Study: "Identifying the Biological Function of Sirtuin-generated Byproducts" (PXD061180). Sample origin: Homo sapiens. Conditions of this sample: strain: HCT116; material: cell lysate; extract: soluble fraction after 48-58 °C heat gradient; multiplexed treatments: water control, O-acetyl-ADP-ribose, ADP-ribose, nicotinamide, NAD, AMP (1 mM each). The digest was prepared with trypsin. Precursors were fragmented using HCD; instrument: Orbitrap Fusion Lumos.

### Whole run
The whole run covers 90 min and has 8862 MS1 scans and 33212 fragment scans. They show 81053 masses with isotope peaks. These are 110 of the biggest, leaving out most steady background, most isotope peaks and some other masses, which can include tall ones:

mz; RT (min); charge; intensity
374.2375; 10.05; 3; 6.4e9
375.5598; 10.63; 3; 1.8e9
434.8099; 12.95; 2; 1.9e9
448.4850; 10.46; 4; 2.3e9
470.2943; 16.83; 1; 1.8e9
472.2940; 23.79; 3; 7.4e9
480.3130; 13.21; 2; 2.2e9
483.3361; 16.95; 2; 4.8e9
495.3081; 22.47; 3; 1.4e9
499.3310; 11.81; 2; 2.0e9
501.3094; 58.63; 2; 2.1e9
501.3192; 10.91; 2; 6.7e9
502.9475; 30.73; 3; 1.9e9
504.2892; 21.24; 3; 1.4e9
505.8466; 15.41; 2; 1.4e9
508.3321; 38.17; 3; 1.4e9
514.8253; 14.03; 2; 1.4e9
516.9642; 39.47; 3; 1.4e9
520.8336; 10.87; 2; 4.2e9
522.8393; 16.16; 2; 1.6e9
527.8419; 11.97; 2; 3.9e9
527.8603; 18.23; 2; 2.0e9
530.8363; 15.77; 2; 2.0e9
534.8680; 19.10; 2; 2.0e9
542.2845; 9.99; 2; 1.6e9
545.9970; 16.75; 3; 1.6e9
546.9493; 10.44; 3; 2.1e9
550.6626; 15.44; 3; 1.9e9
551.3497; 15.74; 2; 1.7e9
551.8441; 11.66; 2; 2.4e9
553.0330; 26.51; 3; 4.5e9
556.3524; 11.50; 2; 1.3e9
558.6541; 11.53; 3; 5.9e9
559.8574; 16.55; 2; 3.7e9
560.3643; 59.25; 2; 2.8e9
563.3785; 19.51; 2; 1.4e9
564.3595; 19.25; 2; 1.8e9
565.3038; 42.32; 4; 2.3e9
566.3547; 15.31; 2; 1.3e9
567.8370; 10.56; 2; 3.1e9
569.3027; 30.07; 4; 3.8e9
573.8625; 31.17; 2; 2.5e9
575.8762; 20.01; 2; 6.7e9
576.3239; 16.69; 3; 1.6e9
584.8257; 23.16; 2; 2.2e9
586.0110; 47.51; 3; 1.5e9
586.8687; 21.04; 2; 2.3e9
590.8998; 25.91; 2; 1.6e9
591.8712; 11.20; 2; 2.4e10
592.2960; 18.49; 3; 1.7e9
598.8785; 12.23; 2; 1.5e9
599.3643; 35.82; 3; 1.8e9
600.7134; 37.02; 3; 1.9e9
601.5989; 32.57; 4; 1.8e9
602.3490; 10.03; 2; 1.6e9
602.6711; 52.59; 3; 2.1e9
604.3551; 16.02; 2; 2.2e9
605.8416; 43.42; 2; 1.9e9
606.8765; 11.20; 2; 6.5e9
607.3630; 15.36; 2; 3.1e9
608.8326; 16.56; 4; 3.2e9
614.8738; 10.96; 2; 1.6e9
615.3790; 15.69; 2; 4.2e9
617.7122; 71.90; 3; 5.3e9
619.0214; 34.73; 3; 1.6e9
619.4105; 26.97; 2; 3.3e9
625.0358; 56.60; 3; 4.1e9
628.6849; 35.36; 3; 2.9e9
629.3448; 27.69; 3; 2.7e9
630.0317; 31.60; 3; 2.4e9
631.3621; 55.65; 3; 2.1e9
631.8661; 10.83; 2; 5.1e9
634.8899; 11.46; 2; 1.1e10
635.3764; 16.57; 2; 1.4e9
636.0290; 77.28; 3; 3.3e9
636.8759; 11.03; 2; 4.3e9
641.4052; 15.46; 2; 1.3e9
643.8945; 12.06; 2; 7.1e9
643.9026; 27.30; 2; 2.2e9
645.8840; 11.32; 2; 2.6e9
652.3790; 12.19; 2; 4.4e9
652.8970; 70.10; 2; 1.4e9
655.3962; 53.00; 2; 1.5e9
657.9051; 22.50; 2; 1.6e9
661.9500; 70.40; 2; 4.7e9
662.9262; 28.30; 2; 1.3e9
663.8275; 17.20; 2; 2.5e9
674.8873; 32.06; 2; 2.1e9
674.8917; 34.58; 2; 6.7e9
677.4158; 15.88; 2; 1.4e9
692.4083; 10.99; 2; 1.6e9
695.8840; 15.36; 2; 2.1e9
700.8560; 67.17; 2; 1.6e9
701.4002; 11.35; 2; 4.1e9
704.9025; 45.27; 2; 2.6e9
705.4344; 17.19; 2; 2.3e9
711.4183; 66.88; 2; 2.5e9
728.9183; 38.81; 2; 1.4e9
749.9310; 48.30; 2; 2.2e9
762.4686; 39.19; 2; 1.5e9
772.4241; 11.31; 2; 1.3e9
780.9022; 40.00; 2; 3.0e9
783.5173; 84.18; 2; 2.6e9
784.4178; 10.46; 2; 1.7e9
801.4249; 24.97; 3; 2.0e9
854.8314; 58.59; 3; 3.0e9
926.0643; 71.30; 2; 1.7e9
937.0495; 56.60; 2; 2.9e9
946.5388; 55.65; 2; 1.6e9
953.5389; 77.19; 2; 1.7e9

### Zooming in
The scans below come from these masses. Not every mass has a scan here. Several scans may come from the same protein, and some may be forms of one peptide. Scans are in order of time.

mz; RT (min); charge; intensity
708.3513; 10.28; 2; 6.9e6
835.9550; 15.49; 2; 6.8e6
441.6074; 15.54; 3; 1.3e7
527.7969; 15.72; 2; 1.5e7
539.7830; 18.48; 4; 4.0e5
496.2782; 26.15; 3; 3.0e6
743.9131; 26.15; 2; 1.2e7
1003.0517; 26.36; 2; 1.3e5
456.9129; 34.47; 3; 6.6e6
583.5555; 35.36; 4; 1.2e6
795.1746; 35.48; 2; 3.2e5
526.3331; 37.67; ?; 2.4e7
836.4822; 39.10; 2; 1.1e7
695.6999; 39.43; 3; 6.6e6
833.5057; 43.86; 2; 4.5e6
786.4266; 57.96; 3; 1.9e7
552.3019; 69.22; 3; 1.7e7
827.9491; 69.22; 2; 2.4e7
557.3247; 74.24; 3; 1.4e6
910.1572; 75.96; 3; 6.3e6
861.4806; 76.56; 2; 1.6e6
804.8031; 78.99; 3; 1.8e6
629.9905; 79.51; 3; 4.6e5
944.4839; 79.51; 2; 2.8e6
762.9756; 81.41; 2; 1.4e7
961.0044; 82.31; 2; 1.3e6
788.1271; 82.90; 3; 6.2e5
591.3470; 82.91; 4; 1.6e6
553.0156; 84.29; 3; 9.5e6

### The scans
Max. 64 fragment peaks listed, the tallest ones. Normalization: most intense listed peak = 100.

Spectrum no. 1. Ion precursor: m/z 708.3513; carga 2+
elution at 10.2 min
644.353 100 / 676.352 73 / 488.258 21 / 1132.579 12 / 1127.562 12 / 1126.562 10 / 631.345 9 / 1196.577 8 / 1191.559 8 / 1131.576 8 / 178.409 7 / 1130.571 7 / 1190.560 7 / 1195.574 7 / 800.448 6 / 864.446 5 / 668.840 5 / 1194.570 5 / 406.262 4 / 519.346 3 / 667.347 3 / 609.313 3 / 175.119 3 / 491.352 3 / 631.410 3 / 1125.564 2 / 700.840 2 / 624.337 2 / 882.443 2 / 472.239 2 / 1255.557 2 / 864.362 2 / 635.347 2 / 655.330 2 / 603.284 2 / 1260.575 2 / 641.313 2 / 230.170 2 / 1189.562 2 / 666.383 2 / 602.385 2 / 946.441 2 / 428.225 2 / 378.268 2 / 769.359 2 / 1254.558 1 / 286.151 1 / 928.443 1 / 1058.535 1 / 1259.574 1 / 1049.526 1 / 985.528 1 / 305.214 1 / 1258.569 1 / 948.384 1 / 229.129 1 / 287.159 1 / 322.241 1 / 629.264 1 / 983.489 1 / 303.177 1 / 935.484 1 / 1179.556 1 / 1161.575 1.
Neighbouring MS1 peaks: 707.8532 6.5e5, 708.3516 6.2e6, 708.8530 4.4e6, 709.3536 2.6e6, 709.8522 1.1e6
ID: (tmtpro)-TLM(ox)M(ox)DANQR
Confidence: very likely, 90%
Protein: Mitochondrial enolase superfamily member 1 (ENOSF1, Q7L5Y1)
Peak annotations: 175.119 (y1), 303.177 (y2), 488.258 (y4), 603.284 (y5), 406.262 (b1), 519.346 (b2), 666.383 (b3), 928.443 (b5), 286.151 (y2-NH3), 946.441 (y8-CH4SO), 602.385 (b3-CH4SO), 864.446 (b5-CH4SO), 935.484 (b6-CH4SO), 1049.526 (b7-CH4SO), 378.268 (a1), 491.352 (a2), 676.352 (parent-CH4SO(2+)), 305.214 (cleaved tag)

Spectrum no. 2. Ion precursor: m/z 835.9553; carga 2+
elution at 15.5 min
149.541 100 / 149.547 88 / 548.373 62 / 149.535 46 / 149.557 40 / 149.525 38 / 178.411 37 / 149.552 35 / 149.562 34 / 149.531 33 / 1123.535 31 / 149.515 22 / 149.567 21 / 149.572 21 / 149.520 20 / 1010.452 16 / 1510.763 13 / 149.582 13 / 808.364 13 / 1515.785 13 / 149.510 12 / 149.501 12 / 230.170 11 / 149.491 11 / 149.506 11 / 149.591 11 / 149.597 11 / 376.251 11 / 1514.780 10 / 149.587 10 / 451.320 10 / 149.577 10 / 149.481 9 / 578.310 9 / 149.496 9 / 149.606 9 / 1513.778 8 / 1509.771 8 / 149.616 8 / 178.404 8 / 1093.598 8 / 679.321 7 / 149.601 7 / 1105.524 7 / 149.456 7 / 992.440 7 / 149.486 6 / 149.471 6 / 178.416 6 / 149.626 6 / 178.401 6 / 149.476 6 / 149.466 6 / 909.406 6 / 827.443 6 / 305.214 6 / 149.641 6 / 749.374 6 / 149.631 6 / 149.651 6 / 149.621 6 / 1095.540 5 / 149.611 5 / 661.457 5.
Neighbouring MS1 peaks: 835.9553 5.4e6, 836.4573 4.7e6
ID: (tmtpro)-ASDGNC(cam)TLPK(tmtpro)
Confidence: near certain, 99%
Protein: DNA endonuclease RBBP8 (RBBP8, Q99708)
Peak annotations: 451.320 (y1), 548.373 (y2), 661.457 (y3), 1093.598 (y7), 376.251 (b1), 578.310 (b3), 749.374 (b5), 909.406 (b6), 1010.452 (b7), 1123.535 (b8), 992.440 (b7-H2O), 1105.524 (b8-H2O), 1095.540 (a8), 827.443 (parent-NH3(2+)), 305.214 (cleaved tag)

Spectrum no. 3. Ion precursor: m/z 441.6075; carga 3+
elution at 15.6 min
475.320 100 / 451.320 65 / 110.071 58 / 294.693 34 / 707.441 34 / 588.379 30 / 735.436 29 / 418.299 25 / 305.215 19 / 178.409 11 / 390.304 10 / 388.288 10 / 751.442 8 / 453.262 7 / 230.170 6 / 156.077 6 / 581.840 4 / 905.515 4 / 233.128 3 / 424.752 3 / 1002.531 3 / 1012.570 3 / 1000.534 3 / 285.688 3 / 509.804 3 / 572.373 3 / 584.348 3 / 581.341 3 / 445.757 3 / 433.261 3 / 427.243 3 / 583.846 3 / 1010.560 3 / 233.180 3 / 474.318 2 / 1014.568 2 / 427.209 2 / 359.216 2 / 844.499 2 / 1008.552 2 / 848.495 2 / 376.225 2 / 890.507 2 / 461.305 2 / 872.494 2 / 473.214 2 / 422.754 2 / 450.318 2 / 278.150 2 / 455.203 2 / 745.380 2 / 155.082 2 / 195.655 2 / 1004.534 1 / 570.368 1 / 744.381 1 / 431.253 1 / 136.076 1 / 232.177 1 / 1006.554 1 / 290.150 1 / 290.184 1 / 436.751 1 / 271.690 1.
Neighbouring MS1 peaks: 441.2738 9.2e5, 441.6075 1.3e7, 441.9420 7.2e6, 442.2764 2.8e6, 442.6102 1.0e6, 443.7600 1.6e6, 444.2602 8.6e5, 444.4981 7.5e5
ID: (tmtpro)-LPGWGGK(tmtpro)
Confidence: long shot, 35%
Also possible: (tmtpro)-LGPWGGK(tmtpro), long shot, 25%
These differ by one swap of neighbours.
Protein: Alsin (ALS2, Q96Q42), if the peptide is right
Peak annotations (top candidate): 451.320 (y1), 751.442 (y4), 376.225 (y4(2+)), 905.515 (y6), 453.262 (y6(2+)), 418.299 (b1), 572.373 (b3), 872.494 (b6), 390.304 (a1), 844.499 (a6), 455.203 (internal PGWGG), 305.215 (cleaved tag)

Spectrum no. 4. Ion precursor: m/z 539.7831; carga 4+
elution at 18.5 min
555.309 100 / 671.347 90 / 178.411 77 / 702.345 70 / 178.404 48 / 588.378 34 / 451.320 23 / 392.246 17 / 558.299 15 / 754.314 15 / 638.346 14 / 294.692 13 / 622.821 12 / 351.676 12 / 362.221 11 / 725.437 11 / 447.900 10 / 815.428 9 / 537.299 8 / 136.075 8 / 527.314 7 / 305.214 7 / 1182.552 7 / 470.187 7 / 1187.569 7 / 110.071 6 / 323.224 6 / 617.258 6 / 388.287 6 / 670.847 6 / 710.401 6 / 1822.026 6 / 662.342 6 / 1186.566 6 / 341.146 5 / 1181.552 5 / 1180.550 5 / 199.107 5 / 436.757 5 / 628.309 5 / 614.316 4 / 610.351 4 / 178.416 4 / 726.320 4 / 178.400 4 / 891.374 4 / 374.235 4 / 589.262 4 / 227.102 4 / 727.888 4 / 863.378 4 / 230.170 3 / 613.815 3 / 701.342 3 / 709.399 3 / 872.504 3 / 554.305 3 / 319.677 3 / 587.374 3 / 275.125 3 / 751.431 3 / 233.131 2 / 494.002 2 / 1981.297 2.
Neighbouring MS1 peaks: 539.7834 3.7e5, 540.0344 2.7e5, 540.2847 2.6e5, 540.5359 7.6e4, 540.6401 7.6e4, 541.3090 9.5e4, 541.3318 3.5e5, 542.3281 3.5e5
ID: (tmtpro)-SYM(ox)IPENEFHHK(tmtpro)
Confidence: near certain, 99%
Protein: THO complex subunit 2 (THOC2, Q8NI27)
Peak annotations: 451.320 (y1), 588.378 (y2), 294.692 (y2(2+)), 725.437 (y3), 872.504 (y4), 436.757 (y4(2+)), 558.299 (y6(2+)), 622.821 (y7(2+)), 671.347 (y8(2+)), 447.900 (y8(3+)), 727.888 (y9(2+)), 392.246 (b1), 555.309 (b2), 702.345 (b3), 815.428 (b4), 613.815 (y7-H2O(2+)), 662.342 (y8-H2O(2+)), 537.299 (b2-H2O), 638.346 (b3-CH4SO), 751.431 (b4-CH4SO), 527.314 (a2), 199.107 (internal PE-CO), 227.102 (internal PE), 275.125 (internal HH), 341.146 (internal PEN), 470.187 (internal PENE), 617.258 (internal PENEF), 754.314 (internal PENEFH), 110.071 (H immonium), 136.075 (Y immonium), 305.214 (cleaved tag), 614.316 (y7-H2O(2+) 13C)

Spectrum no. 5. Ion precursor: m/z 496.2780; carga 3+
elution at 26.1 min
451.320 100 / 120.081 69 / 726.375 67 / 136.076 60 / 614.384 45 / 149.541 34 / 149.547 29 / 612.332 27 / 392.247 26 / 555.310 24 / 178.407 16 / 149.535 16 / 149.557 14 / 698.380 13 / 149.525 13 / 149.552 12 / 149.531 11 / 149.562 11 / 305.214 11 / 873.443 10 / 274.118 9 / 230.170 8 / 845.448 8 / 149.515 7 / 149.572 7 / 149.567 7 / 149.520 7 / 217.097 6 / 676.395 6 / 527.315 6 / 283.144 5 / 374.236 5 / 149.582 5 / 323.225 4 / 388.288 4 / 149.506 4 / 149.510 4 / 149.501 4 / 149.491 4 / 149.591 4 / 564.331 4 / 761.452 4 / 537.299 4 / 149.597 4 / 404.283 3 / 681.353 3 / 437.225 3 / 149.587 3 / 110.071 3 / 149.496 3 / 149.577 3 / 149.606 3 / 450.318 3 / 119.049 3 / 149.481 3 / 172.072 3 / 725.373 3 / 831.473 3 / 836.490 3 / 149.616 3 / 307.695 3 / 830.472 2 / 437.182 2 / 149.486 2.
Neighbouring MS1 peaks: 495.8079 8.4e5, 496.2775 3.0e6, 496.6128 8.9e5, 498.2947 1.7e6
ID: (tmtpro)-SYGNFYK(tmtpro)
Confidence: near certain, 99%
Protein: 3'-5' exoribonuclease 1 (ERI1, Q8IV48)
Peak annotations: 451.320 (y1), 614.384 (y2), 307.695 (y2(2+)), 761.452 (y3), 392.247 (b1), 555.310 (b2), 612.332 (b3), 726.375 (b4), 873.443 (b5), 537.299 (b2-H2O), 527.315 (a2), 698.380 (a4), 845.448 (a5), 172.072 (internal GN), 120.081 (F immonium), 136.076 (Y immonium), 305.214 (cleaved tag)

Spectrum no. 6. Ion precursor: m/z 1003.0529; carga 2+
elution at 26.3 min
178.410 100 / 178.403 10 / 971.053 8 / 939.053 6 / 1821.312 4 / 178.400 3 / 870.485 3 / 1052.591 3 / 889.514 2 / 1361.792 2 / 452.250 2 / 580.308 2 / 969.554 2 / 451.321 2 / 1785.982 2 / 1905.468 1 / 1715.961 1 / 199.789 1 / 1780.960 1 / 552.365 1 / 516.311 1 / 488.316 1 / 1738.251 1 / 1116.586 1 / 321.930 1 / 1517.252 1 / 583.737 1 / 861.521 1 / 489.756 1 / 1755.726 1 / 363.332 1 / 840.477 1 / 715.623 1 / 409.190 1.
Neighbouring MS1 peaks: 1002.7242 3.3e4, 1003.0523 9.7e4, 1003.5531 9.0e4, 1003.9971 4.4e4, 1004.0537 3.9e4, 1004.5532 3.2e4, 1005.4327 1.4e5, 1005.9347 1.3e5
ID: (tmtpro)-M(ox)QPLVM(ox)VSSGSTK(tmtpro)
Confidence: very likely, 90%
Protein: Cingulin (CGN, Q9P2M7)
Peak annotations: 451.321 (y1), 552.365 (y2), 870.485 (y6), 969.554 (y7), 1116.586 (y8), 452.250 (b1), 580.308 (b2), 889.514 (b5), 1052.591 (y8-CH4SO), 1361.792 (y11-CH4SO), 516.311 (b2-CH4SO), 861.521 (a5), 971.053 (parent-CH4SO(2+))

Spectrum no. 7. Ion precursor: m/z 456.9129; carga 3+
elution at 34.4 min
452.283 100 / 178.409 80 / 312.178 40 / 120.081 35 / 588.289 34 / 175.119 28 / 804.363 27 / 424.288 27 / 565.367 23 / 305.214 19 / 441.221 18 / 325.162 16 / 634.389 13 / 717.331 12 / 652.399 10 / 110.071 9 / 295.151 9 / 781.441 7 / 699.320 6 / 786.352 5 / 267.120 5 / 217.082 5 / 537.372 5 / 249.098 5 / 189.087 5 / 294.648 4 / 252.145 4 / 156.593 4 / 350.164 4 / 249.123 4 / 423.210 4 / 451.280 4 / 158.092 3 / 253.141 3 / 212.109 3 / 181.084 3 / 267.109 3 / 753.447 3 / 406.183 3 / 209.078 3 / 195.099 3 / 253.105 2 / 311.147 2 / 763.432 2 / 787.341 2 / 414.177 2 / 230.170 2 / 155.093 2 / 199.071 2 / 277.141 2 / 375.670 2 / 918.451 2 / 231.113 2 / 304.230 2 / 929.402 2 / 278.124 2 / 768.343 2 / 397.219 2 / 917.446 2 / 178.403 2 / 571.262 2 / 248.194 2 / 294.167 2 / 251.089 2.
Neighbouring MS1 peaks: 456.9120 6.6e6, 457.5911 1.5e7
ID: (tmtpro)-FISEFEHR
Confidence: near certain, 99%
Protein: 26S proteasome non-ATPase regulatory subunit 13 (PSMD13, Q9UNM6)
Peak annotations: 175.119 (y1), 312.178 (y2), 156.593 (y2(2+)), 441.221 (y3), 588.289 (y4), 294.648 (y4(2+)), 717.331 (y5), 804.363 (y6), 917.446 (y7), 452.283 (b1), 565.367 (b2), 652.399 (b3), 781.441 (b4), 158.092 (y1-NH3), 294.167 (y2-H2O), 295.151 (y2-NH3), 423.210 (y3-H2O), 212.109 (y3-H2O(2+)), 571.262 (y4-NH3), 699.320 (y5-H2O), 350.164 (y5-H2O(2+)), 786.352 (y6-H2O), 787.341 (y6-NH3), 634.389 (b3-H2O), 763.432 (b4-H2O), 424.288 (a1), 537.372 (a2), 753.447 (a4), 189.087 (internal SE-CO), 199.071 (internal SE-H2O), 217.082 (internal SE), 249.098 (internal EH-H2O), 267.109 (internal EH), 414.177 (internal FEH), 110.071 (H immonium), 120.081 (F immonium), 305.214 (cleaved tag), 918.451 (y7 13C)

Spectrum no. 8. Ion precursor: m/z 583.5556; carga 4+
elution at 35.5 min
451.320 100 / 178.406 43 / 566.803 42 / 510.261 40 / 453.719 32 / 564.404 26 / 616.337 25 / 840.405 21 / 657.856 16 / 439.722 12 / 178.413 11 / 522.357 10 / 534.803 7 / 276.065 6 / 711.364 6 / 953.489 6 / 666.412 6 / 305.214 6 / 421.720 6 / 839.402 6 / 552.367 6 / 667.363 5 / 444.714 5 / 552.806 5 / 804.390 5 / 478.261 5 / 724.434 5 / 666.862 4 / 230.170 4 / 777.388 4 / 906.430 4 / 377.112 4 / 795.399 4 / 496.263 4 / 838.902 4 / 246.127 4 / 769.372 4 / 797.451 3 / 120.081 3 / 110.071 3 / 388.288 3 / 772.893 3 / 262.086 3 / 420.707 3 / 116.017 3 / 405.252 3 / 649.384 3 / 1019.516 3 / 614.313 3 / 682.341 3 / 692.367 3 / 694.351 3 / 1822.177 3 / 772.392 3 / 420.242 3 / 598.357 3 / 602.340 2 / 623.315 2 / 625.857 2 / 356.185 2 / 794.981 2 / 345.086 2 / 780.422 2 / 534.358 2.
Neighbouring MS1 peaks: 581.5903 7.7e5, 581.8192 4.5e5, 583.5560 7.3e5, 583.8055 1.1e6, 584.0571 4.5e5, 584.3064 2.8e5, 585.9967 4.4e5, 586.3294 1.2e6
ID: (tmtpro)-M(ox)TESHLLVTC(cam)DC(cam)LK(tmtpro)
Confidence: near certain, 99%
Protein: DCC-interacting protein 13-alpha (APPL1, Q9UKG1)
Peak annotations: 451.320 (y1), 564.404 (y2), 724.434 (y3), 682.341 (b3), 769.372 (b4), 906.430 (b5), 453.719 (b5(2+)), 1019.516 (b6), 510.261 (b6(2+)), 566.803 (b7(2+)), 616.337 (b8(2+)), 666.862 (b9(2+)), 804.390 (b11(2+)), 444.714 (b5-H2O(2+)), 657.856 (b9-H2O(2+)), 262.086 (internal TC(cam)), 276.065 (internal C(cam)D), 377.112 (internal TC(cam)D), 110.071 (H immonium), 305.214 (cleaved tag), 667.363 (b9(2+) 13C)

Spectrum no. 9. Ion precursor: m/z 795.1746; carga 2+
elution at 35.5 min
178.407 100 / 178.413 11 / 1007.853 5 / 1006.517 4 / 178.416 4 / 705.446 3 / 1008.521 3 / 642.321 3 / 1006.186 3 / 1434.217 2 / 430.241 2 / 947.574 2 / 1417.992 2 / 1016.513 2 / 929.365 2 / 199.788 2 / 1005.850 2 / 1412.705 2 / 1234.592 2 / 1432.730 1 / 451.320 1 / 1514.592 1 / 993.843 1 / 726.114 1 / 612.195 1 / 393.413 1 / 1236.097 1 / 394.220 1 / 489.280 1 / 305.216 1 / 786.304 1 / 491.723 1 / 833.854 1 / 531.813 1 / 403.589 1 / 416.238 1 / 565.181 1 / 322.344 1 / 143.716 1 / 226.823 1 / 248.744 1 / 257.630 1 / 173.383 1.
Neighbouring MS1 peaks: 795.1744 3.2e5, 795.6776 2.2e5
ID: no reliable match

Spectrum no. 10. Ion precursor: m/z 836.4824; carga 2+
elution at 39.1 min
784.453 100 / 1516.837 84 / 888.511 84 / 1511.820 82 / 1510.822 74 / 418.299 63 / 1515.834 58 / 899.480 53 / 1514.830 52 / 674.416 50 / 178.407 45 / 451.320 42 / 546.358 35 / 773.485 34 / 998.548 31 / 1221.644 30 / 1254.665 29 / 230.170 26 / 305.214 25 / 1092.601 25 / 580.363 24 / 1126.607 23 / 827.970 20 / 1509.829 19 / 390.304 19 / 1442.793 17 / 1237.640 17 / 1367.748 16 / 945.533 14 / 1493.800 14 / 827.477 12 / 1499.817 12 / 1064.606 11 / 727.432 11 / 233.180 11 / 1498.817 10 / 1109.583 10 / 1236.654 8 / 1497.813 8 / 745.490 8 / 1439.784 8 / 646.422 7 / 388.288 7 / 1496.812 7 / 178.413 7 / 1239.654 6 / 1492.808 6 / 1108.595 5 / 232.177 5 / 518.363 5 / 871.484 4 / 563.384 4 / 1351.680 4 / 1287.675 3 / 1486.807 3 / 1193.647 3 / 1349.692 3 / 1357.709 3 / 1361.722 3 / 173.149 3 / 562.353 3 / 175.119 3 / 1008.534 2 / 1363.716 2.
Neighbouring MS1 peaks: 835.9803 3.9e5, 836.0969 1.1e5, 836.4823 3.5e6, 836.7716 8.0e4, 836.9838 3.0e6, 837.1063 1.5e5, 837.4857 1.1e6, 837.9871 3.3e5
ID: (tmtpro)-LQQVDGFEK(tmtpro)
Confidence: near certain, 99%
Protein: rRNA N(6)-adenosine-methyltransferase METTL5 (METTL5, Q9NRN9)
Peak annotations: 451.320 (y1), 580.363 (y2), 727.432 (y3), 784.453 (y4), 899.480 (y5), 998.548 (y6), 1126.607 (y7), 1254.665 (y8), 418.299 (b1), 546.358 (b2), 674.416 (b3), 773.485 (b4), 888.511 (b5), 945.533 (b6), 1092.601 (b7), 1221.644 (b8), 562.353 (y2-H2O), 1108.595 (y7-H2O), 1109.583 (y7-NH3), 1236.654 (y8-H2O), 1237.640 (y8-NH3), 871.484 (b5-NH3), 390.304 (a1), 518.363 (a2), 646.422 (a3), 745.490 (a4), 1064.606 (a7), 1193.647 (a8), 827.477 (parent-H2O(2+)), 827.970 (parent-NH3(2+)), 305.214 (cleaved tag)

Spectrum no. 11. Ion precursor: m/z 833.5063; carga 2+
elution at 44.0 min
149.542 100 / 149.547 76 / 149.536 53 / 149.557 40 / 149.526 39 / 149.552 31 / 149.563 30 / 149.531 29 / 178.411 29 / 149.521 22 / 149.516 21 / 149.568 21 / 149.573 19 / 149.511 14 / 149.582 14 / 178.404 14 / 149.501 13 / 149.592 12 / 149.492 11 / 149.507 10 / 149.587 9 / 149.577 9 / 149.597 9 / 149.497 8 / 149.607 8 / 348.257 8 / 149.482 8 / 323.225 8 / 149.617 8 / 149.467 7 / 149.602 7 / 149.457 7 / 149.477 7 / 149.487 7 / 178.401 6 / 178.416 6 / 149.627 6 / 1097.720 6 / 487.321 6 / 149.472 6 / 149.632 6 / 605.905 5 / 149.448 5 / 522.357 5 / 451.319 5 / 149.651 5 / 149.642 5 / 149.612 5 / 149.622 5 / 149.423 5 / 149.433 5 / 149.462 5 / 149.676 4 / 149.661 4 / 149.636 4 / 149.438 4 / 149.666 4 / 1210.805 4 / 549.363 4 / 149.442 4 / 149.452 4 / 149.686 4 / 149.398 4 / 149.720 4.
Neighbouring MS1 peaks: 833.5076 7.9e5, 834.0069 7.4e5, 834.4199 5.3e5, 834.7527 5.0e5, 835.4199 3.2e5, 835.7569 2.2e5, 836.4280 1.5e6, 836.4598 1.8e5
ID: none found

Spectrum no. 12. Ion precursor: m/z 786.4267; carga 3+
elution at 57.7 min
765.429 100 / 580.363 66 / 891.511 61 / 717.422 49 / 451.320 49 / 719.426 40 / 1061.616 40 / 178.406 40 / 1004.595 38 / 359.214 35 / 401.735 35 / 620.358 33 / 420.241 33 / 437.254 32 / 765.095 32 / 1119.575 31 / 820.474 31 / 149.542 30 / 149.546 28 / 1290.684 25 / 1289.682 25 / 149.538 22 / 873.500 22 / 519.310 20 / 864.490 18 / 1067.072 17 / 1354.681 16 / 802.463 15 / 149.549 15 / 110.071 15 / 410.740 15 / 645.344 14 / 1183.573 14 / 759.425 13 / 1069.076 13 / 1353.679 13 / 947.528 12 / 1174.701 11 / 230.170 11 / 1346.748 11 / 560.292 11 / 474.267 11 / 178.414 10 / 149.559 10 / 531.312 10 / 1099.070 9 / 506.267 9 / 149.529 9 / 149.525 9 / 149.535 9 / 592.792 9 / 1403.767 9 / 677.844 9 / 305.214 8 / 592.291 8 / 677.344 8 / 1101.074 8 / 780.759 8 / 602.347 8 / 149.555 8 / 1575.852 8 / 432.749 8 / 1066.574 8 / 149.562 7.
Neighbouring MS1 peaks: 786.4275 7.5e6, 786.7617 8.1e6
ID: (tmtpro)-DVTVTAIGIGDM(ox)FHEK(tmtpro)
Confidence: near certain, 99%
Protein: Collagen alpha-2(VI) chain (COL6A2, P12110)
Peak annotations: 451.320 (y1), 580.363 (y2), 717.422 (y3), 359.214 (y3(2+)), 864.490 (y4), 432.749 (y4(2+)), 506.267 (y5(2+)), 1183.573 (y7), 592.291 (y7(2+)), 1353.679 (y9), 677.344 (y9(2+)), 420.241 (b1), 519.310 (b2), 620.358 (b3), 719.426 (b4), 820.474 (b5), 891.511 (b6), 1004.595 (b7), 1061.616 (b8), 1174.701 (b9), 1346.748 (b11), 947.528 (y5-CH4SO), 474.267 (y5-CH4SO(2+)), 1119.575 (y7-CH4SO), 560.292 (y7-CH4SO(2+)), 1289.682 (y9-CH4SO), 645.344 (y9-CH4SO(2+)), 602.347 (b3-H2O), 802.463 (b5-H2O), 873.500 (b6-H2O), 765.095 (parent-CH4SO(3+)), 780.759 (parent-NH3(3+)), 110.071 (H immonium), 305.214 (cleaved tag), 592.792 (y7(2+) 13C), 677.844 (y9(2+) 13C), 1290.684 (y9-CH4SO 13C), 1354.681 (y9 13C)

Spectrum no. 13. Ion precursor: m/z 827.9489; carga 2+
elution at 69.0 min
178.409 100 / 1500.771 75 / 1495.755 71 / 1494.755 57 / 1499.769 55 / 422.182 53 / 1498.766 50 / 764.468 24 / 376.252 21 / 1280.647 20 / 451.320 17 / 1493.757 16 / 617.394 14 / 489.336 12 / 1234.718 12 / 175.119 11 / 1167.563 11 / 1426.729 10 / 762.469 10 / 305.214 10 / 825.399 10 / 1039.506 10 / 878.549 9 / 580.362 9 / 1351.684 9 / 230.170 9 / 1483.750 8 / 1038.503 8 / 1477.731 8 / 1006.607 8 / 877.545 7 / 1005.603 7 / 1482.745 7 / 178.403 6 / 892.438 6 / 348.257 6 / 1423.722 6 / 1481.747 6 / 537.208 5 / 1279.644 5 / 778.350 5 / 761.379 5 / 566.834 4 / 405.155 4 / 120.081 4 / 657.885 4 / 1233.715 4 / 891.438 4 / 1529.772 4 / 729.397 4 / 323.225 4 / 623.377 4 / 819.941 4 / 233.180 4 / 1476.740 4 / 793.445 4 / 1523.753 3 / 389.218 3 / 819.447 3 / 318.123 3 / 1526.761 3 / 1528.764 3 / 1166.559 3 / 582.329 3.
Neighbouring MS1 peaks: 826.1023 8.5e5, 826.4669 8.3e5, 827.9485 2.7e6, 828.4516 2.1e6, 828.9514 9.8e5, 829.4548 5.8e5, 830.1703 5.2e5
ID: (tmtpro)-ALQFLQIDSC(cam)R
Confidence: near certain, 99%
Protein: Mitochondrial enolase superfamily member 1 (ENOSF1, Q7L5Y1)
Peak annotations: 175.119 (y1), 422.182 (y3), 537.208 (y4), 778.350 (y6), 891.438 (y7), 1038.503 (y8), 1166.559 (y9), 1279.644 (y10), 376.252 (b1), 489.336 (b2), 617.394 (b3), 764.468 (b4), 877.545 (b5), 1005.603 (b6), 1233.715 (b8), 318.123 (y2-NH3), 405.155 (y3-NH3), 348.257 (a1), 389.218 (internal LQF), 120.081 (F immonium), 305.214 (cleaved tag), 1006.607 (b6 13C), 1039.506 (y8 13C)

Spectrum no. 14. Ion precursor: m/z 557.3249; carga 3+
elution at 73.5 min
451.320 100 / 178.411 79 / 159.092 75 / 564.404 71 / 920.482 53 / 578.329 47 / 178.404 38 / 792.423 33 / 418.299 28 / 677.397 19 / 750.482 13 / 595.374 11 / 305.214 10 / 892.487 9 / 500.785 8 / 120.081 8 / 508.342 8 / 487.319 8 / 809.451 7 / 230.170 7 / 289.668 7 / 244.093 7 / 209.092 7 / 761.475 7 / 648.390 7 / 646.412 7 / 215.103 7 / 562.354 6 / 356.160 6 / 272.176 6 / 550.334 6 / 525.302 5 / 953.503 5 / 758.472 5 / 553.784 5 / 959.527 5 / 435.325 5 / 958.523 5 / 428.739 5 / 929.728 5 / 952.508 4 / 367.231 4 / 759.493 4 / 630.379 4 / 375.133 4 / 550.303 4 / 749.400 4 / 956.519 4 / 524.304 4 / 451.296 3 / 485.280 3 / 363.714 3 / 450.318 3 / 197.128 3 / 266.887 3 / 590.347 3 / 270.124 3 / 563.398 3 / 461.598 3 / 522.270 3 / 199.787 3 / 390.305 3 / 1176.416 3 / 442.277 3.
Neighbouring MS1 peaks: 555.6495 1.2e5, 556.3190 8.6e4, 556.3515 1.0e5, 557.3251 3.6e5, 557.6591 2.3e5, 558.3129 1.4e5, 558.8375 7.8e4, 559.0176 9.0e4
ID: (tmtpro)-LC(cam)VDQWLK(tmtpro)
Confidence: near certain, 99%
Protein: E3 SUMO-protein ligase ZNF451 (ZNF451, Q9Y4E5)
Peak annotations: 451.320 (y1), 564.404 (y2), 750.482 (y3), 418.299 (b1), 578.329 (b2), 677.397 (b3), 792.423 (b4), 920.482 (b5), 367.231 (y3-NH3(2+)), 390.305 (a1), 550.334 (a2), 892.487 (a5), 215.103 (internal VD), 244.093 (internal DQ), 375.133 (internal C(cam)VD), 159.092 (W immonium), 305.214 (cleaved tag)

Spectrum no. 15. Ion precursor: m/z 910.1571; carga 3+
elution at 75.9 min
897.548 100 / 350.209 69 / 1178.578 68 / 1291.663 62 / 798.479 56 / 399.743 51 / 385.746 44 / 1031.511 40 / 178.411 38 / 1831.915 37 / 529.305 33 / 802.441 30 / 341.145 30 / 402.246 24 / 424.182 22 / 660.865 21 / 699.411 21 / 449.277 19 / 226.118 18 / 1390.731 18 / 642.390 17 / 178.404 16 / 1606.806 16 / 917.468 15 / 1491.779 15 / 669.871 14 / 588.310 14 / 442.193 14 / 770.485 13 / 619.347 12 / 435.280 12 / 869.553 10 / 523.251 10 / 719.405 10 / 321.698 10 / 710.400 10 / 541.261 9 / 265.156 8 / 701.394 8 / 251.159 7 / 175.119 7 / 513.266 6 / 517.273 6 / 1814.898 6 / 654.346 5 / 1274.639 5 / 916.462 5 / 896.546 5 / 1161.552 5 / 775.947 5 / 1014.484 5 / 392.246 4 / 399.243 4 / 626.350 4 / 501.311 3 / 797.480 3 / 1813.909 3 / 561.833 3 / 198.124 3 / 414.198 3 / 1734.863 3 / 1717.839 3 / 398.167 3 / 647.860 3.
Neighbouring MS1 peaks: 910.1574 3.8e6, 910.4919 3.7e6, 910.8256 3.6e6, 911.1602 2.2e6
ID: (tmtpro)-SHIGVVPQDTVLFNDTIADNIR
Confidence: near certain, 99%
Protein: ATP-binding cassette sub-family B member 6 (ABCB6, Q9NP58)
Peak annotations: 175.119 (y1), 402.246 (y3), 517.273 (y4), 588.310 (y5), 701.394 (y6), 802.441 (y7), 917.468 (y8), 1031.511 (y9), 1178.578 (y10), 1291.663 (y11), 1390.731 (y12), 1491.779 (y13), 1606.806 (y14), 1734.863 (y15), 1831.915 (y16), 916.462 (y16(2+)), 392.246 (b1), 529.305 (b2), 265.156 (b2(2+)), 642.390 (b3), 321.698 (b3(2+)), 699.411 (b4), 350.209 (b4(2+)), 798.479 (b5), 399.743 (b5(2+)), 897.548 (b6), 449.277 (b6(2+)), 561.833 (b8(2+)), 619.347 (b9(2+)), 669.871 (b10(2+)), 719.405 (b11(2+)), 775.947 (b12(2+)), 1014.484 (y9-NH3), 1161.552 (y10-NH3), 1274.639 (y11-NH3), 1717.839 (y15-NH3), 1813.909 (y16-H2O), 1814.898 (y16-NH3), 660.865 (b10-H2O(2+)), 710.400 (b11-H2O(2+)), 501.311 (a2), 770.485 (a5), 869.553 (a6), 198.124 (internal PQ-CO), 226.118 (internal PQ), 341.145 (internal PQD), 414.198 (internal IADN), 442.193 (internal PQDT), 541.261 (internal PQDTV), 654.346 (internal PQDTVL)

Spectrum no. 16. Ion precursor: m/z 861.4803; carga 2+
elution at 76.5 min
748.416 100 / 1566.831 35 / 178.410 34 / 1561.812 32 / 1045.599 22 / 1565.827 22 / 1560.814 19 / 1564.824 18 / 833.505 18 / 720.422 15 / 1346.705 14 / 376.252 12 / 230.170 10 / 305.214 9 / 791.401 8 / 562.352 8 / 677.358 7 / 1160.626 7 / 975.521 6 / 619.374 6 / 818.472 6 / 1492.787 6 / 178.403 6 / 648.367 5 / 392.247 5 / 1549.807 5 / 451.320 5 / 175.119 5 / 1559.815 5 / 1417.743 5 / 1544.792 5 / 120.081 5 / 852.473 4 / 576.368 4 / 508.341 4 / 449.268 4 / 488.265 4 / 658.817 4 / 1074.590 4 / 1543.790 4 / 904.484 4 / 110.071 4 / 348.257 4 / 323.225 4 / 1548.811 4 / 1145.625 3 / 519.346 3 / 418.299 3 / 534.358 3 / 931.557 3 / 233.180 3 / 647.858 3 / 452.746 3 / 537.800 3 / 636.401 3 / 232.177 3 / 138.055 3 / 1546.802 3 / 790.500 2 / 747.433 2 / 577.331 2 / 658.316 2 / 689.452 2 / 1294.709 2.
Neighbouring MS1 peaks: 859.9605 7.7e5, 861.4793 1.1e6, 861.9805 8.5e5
ID: (tmtpro)-AWDNIAVALTTSR
Confidence: near certain, 99%
Protein: Alsin (ALS2, Q96Q42)
Peak annotations: 175.119 (y1), 577.331 (y5), 648.367 (y6), 747.433 (y7), 818.472 (y8), 931.557 (y9), 1045.599 (y10), 1160.626 (y11), 1346.705 (y12), 376.252 (b1), 677.358 (b3), 791.401 (b4), 904.484 (b5), 975.521 (b6), 1074.590 (b7), 1145.625 (b8), 348.257 (a1), 852.473 (parent-H2O(2+)), 305.214 (cleaved tag)

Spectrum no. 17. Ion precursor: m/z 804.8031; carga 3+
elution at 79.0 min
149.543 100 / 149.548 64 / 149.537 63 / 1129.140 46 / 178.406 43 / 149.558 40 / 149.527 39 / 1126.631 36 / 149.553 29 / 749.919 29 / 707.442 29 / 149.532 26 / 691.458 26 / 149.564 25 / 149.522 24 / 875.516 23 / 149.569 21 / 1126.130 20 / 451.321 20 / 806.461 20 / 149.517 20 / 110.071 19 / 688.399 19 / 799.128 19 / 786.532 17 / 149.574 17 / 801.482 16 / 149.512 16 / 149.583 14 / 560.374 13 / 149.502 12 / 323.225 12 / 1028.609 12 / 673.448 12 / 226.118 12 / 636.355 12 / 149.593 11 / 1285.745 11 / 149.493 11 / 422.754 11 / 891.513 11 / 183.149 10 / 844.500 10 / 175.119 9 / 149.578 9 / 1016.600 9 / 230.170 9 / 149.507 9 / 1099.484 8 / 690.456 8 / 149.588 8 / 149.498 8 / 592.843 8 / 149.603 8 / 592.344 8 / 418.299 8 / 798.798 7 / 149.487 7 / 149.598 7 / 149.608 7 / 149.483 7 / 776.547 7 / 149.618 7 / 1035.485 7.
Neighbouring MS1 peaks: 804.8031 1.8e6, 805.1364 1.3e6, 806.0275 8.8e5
ID: (tmtpro)-VRPLNNEGSLNLLGLETIR
Confidence: near certain, 99%
Protein: Serine/threonine-protein kinase MRCK alpha (CDC42BPA, Q5VT25)
Peak annotations: 175.119 (y1), 688.399 (y6), 801.482 (y7), 1028.609 (y9), 1285.745 (y12), 592.843 (b8(2+)), 636.355 (b9(2+)), 749.919 (b11(2+)), 806.461 (b12(2+)), 891.513 (b14(2+)), 798.798 (parent-H2O(3+)), 799.128 (parent-NH3(3+))

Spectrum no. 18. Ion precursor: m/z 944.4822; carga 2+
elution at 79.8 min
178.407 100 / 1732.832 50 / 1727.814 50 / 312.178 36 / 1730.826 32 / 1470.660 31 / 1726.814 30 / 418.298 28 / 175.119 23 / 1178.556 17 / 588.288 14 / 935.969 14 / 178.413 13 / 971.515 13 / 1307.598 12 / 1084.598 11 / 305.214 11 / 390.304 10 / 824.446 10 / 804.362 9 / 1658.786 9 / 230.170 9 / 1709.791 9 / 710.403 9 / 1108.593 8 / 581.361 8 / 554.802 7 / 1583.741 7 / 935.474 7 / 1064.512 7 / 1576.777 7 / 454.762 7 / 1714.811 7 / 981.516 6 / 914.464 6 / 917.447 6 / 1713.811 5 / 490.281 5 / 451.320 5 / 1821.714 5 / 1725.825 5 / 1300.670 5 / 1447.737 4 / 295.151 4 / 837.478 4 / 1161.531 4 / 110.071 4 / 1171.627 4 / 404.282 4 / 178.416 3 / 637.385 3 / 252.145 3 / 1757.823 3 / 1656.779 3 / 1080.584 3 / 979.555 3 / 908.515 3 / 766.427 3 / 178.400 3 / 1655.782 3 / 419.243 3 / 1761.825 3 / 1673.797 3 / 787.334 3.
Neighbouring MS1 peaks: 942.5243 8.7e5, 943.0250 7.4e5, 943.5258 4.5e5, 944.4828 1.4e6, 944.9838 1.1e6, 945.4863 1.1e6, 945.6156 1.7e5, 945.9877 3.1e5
Relative to scan 7, the neutral mass is about 519.23 Da heavier. Shared peaks include that scan's y1, y2, y4, y6 and y7. Moved by the same mass: scan 7's b1 to 971.515 (b5 here), b2 to 1084.598 (b6 here), b3 to 1171.627 (b7 here), b4 to 1300.670 (b8 here).
ID: (tmtpro)-LYENFISEFEHR
Confidence: near certain, 99%
Protein: 26S proteasome non-ATPase regulatory subunit 13 (PSMD13, Q9UNM6)
Peak annotations: 175.119 (y1), 312.178 (y2), 588.288 (y4), 804.362 (y6), 917.447 (y7), 1064.512 (y8), 1178.556 (y9), 1307.598 (y10), 1470.660 (y11), 418.298 (b1), 581.361 (b2), 710.403 (b3), 824.446 (b4), 971.515 (b5), 1084.598 (b6), 1171.627 (b7), 1300.670 (b8), 1447.737 (b9), 1576.777 (b10), 295.151 (y2-NH3), 787.334 (y6-NH3), 1161.531 (y9-NH3), 390.304 (a1), 935.474 (parent-H2O(2+)), 935.969 (parent-NH3(2+)), 110.071 (H immonium), 305.214 (cleaved tag)

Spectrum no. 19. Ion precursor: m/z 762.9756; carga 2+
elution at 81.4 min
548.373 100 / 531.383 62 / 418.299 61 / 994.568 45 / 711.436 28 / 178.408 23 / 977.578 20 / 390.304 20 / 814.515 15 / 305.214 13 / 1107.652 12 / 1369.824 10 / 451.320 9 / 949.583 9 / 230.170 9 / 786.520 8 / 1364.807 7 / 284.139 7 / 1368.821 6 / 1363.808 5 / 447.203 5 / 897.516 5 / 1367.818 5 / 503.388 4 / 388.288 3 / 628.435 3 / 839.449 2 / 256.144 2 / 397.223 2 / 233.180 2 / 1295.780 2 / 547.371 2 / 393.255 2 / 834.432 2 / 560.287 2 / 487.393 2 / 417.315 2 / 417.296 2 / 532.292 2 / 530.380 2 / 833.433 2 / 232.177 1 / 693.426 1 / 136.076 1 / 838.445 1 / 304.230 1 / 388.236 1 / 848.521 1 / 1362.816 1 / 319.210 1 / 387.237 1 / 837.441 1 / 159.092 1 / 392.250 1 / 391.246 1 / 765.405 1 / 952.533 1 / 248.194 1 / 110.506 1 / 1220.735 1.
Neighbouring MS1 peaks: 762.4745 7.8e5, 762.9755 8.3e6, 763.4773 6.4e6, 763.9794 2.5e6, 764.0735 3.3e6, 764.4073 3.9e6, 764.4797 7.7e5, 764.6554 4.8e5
ID: (tmtpro)-ILPWYPK(tmtpro)
Confidence: near certain, 99%
Protein: THO complex subunit 2 (THOC2, Q8NI27)
Peak annotations: 451.320 (y1), 548.373 (y2), 711.436 (y3), 897.516 (y4), 994.568 (y5), 1107.652 (y6), 418.299 (b1), 531.383 (b2), 628.435 (b3), 814.515 (b4), 977.578 (b5), 693.426 (y3-H2O), 390.304 (a1), 503.388 (a2), 786.520 (a4), 949.583 (a5), 256.144 (internal PW-CO), 284.139 (internal PW), 397.223 (internal LPW), 447.203 (internal PWY), 560.287 (internal LPWY), 136.076 (Y immonium), 159.092 (W immonium), 305.214 (cleaved tag)

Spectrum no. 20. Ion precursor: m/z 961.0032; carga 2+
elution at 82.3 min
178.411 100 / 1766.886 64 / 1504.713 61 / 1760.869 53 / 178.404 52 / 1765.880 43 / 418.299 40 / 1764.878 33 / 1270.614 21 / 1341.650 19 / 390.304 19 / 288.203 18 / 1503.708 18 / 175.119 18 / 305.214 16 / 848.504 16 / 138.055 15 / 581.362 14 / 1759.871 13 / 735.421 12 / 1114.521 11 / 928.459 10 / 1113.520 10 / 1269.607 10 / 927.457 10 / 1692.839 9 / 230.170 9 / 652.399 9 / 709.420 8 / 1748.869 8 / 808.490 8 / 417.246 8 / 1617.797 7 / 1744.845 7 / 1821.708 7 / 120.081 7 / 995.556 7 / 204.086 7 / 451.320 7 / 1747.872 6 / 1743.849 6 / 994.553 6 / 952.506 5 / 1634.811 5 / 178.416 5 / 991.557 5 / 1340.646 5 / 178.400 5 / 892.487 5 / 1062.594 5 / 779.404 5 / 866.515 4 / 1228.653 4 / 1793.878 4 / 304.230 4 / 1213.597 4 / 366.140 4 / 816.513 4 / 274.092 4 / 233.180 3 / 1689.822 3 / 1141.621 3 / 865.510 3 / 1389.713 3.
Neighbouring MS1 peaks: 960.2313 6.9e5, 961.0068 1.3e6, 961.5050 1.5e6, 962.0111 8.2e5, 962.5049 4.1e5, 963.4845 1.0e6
ID: (tmtpro)-IYAGVGEFSFEEIR
Confidence: near certain, 99%
Protein: Mitotic checkpoint serine/threonine-protein kinase BUB1 beta (BUB1B, O60566)
Peak annotations: 175.119 (y1), 288.203 (y2), 417.246 (y3), 927.457 (y7), 1113.520 (y9), 1269.607 (y11), 1340.646 (y12), 1503.708 (y13), 418.299 (b1), 581.362 (b2), 652.399 (b3), 709.420 (b4), 808.490 (b5), 865.510 (b6), 994.553 (b7), 1141.621 (b8), 1228.653 (b9), 390.304 (a1), 120.081 (F immonium), 305.214 (cleaved tag), 928.459 (y7 13C), 995.556 (b7 13C), 1114.521 (y9 13C)

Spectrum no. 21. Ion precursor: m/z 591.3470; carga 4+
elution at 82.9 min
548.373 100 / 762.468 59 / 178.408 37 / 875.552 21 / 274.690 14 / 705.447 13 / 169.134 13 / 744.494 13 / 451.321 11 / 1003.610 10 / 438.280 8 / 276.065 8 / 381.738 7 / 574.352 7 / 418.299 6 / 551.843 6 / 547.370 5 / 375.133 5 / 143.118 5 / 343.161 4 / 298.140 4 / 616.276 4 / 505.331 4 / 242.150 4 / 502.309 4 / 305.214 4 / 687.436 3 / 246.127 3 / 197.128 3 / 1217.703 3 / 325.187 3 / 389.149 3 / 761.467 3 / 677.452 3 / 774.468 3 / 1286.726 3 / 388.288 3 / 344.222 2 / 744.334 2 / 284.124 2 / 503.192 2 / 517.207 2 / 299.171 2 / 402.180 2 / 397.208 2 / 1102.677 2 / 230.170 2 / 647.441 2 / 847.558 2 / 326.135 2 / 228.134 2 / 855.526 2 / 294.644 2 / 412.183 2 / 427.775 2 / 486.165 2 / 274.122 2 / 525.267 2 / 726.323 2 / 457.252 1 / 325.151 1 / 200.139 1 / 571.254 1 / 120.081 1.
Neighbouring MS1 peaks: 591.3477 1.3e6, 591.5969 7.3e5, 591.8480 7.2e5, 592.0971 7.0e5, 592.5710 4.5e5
ID: (tmtpro)-LSSIGIQVDC(cam)IQPVPK(tmtpro)
Confidence: near certain, 99%
Protein: Disks large-associated protein 4 (DLGAP4, Q9Y2H0)
Peak annotations: 451.321 (y1), 548.373 (y2), 274.690 (y2(2+)), 647.441 (y3), 744.494 (y4), 418.299 (b1), 505.331 (b2), 705.447 (b4), 762.468 (b5), 875.552 (b6), 1003.610 (b7), 1102.677 (b8), 1217.703 (b9), 855.526 (y5-NH3), 574.352 (b3-H2O), 687.436 (b4-H2O), 677.452 (a4), 847.558 (a6), 169.134 (internal PV-CO), 197.128 (internal PV), 200.139 (internal QV-CO), 228.134 (internal QV), 242.150 (internal IQ), 246.127 (internal C(cam)I-CO), 274.122 (internal C(cam)I), 276.065 (internal DC(cam)), 299.171 (internal GIQ), 325.187 (internal QPV), 343.161 (internal QVD), 375.133 (internal VDC(cam)), 389.149 (internal DC(cam)I), 402.180 (internal C(cam)IQ), 503.192 (internal QVDC(cam)), 517.207 (internal DC(cam)IQ), 305.214 (cleaved tag)

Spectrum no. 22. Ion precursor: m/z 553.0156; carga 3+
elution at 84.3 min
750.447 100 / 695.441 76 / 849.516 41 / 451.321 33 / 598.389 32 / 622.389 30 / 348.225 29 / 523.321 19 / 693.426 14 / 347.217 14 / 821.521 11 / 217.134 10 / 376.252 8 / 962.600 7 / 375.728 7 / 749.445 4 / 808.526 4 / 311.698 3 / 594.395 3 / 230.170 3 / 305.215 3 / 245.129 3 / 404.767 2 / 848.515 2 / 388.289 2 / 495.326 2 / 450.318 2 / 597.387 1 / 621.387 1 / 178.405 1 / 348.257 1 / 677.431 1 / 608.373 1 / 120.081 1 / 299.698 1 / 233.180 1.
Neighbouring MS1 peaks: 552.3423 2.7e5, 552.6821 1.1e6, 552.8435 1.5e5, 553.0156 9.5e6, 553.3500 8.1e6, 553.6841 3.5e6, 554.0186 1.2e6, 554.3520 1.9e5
ID: (tmtpro)-AFVAGVLPFK(tmtpro)
Confidence: near certain, 99%
Protein: RNA 3'-terminal phosphate cyclase (RTCA, O00442)
Peak annotations: 451.321 (y1), 598.389 (y2), 299.698 (y2(2+)), 695.441 (y3), 348.225 (y3(2+)), 808.526 (y4), 404.767 (y4(2+)), 376.252 (b1), 523.321 (b2), 622.389 (b3), 693.426 (b4), 750.447 (b5), 849.516 (b6), 962.600 (b7), 677.431 (y3-H2O), 348.257 (a1), 495.326 (a2), 594.395 (a3), 821.521 (a6), 217.134 (internal PF-CO), 245.129 (internal PF), 120.081 (F immonium), 305.215 (cleaved tag)

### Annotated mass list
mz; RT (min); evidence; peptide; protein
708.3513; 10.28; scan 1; (tmtpro)-TLM(ox)M(ox)DANQR; ENOSF1
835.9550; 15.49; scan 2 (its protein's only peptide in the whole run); (tmtpro)-ASDGNC(cam)TLPK(tmtpro); RBBP8 (rests on one peptide)
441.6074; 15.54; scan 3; (tmtpro)-LPGWGGK(tmtpro) (only a guess); ALS2, if the peptide is right
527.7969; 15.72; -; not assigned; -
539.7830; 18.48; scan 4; (tmtpro)-SYM(ox)IPENEFHHK(tmtpro); THOC2
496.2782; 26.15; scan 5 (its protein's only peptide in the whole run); (tmtpro)-SYGNFYK(tmtpro); ERI1 (rests on one peptide)
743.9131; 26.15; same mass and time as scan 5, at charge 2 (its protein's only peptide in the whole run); (tmtpro)-SYGNFYK(tmtpro); ERI1 (rests on one peptide)
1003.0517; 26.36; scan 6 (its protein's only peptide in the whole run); (tmtpro)-M(ox)QPLVM(ox)VSSGSTK(tmtpro); CGN (rests on one peptide)
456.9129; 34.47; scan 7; (tmtpro)-FISEFEHR; PSMD13
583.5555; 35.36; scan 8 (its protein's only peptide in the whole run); (tmtpro)-M(ox)TESHLLVTC(cam)DC(cam)LK(tmtpro); APPL1 (rests on one peptide)
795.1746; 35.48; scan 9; not assigned; -
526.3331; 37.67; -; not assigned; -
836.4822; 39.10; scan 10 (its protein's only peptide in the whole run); (tmtpro)-LQQVDGFEK(tmtpro); METTL5 (rests on one peptide)
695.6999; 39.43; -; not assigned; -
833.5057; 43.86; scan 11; not assigned; -
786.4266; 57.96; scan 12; (tmtpro)-DVTVTAIGIGDM(ox)FHEK(tmtpro); COL6A2
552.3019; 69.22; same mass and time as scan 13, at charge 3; (tmtpro)-ALQFLQIDSC(cam)R; ENOSF1
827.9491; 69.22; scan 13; (tmtpro)-ALQFLQIDSC(cam)R; ENOSF1
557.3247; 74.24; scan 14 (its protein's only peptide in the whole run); (tmtpro)-LC(cam)VDQWLK(tmtpro); ZNF451 (rests on one peptide)
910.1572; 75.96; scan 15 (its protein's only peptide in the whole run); (tmtpro)-SHIGVVPQDTVLFNDTIADNIR; ABCB6 (rests on one peptide)
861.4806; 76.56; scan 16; (tmtpro)-AWDNIAVALTTSR; ALS2
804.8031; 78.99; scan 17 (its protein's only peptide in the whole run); (tmtpro)-VRPLNNEGSLNLLGLETIR; CDC42BPA (rests on one peptide)
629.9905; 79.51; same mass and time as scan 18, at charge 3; (tmtpro)-LYENFISEFEHR; PSMD13
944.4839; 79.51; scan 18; (tmtpro)-LYENFISEFEHR; PSMD13
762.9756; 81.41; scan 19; (tmtpro)-ILPWYPK(tmtpro); THOC2
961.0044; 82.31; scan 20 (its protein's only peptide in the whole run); (tmtpro)-IYAGVGEFSFEEIR; BUB1B (rests on one peptide)
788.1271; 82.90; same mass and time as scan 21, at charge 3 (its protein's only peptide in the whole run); (tmtpro)-LSSIGIQVDC(cam)IQPVPK(tmtpro); DLGAP4 (rests on one peptide)
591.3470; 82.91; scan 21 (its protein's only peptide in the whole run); (tmtpro)-LSSIGIQVDC(cam)IQPVPK(tmtpro); DLGAP4 (rests on one peptide)
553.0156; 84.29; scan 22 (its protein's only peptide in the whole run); (tmtpro)-AFVAGVLPFK(tmtpro); RTCA (rests on one peptide)

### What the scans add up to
- Scans 1 and 13: 2 peptides of Mitochondrial enolase superfamily member 1 (ENOSF1, Q7L5Y1). These scans cover residues 246-254 and 321-331 of its 443 residues.
- Scans 4 and 19: 2 peptides of THO complex subunit 2 (THOC2, Q8NI27). These scans cover residues 1130-1136 and 1178-1189 of its 1593 residues.
- Scans 7 and 18: 2 peptides of 26S proteasome non-ATPase regulatory subunit 13 (PSMD13, Q9UNM6). These scans cover residues 59-70 of its 376 residues.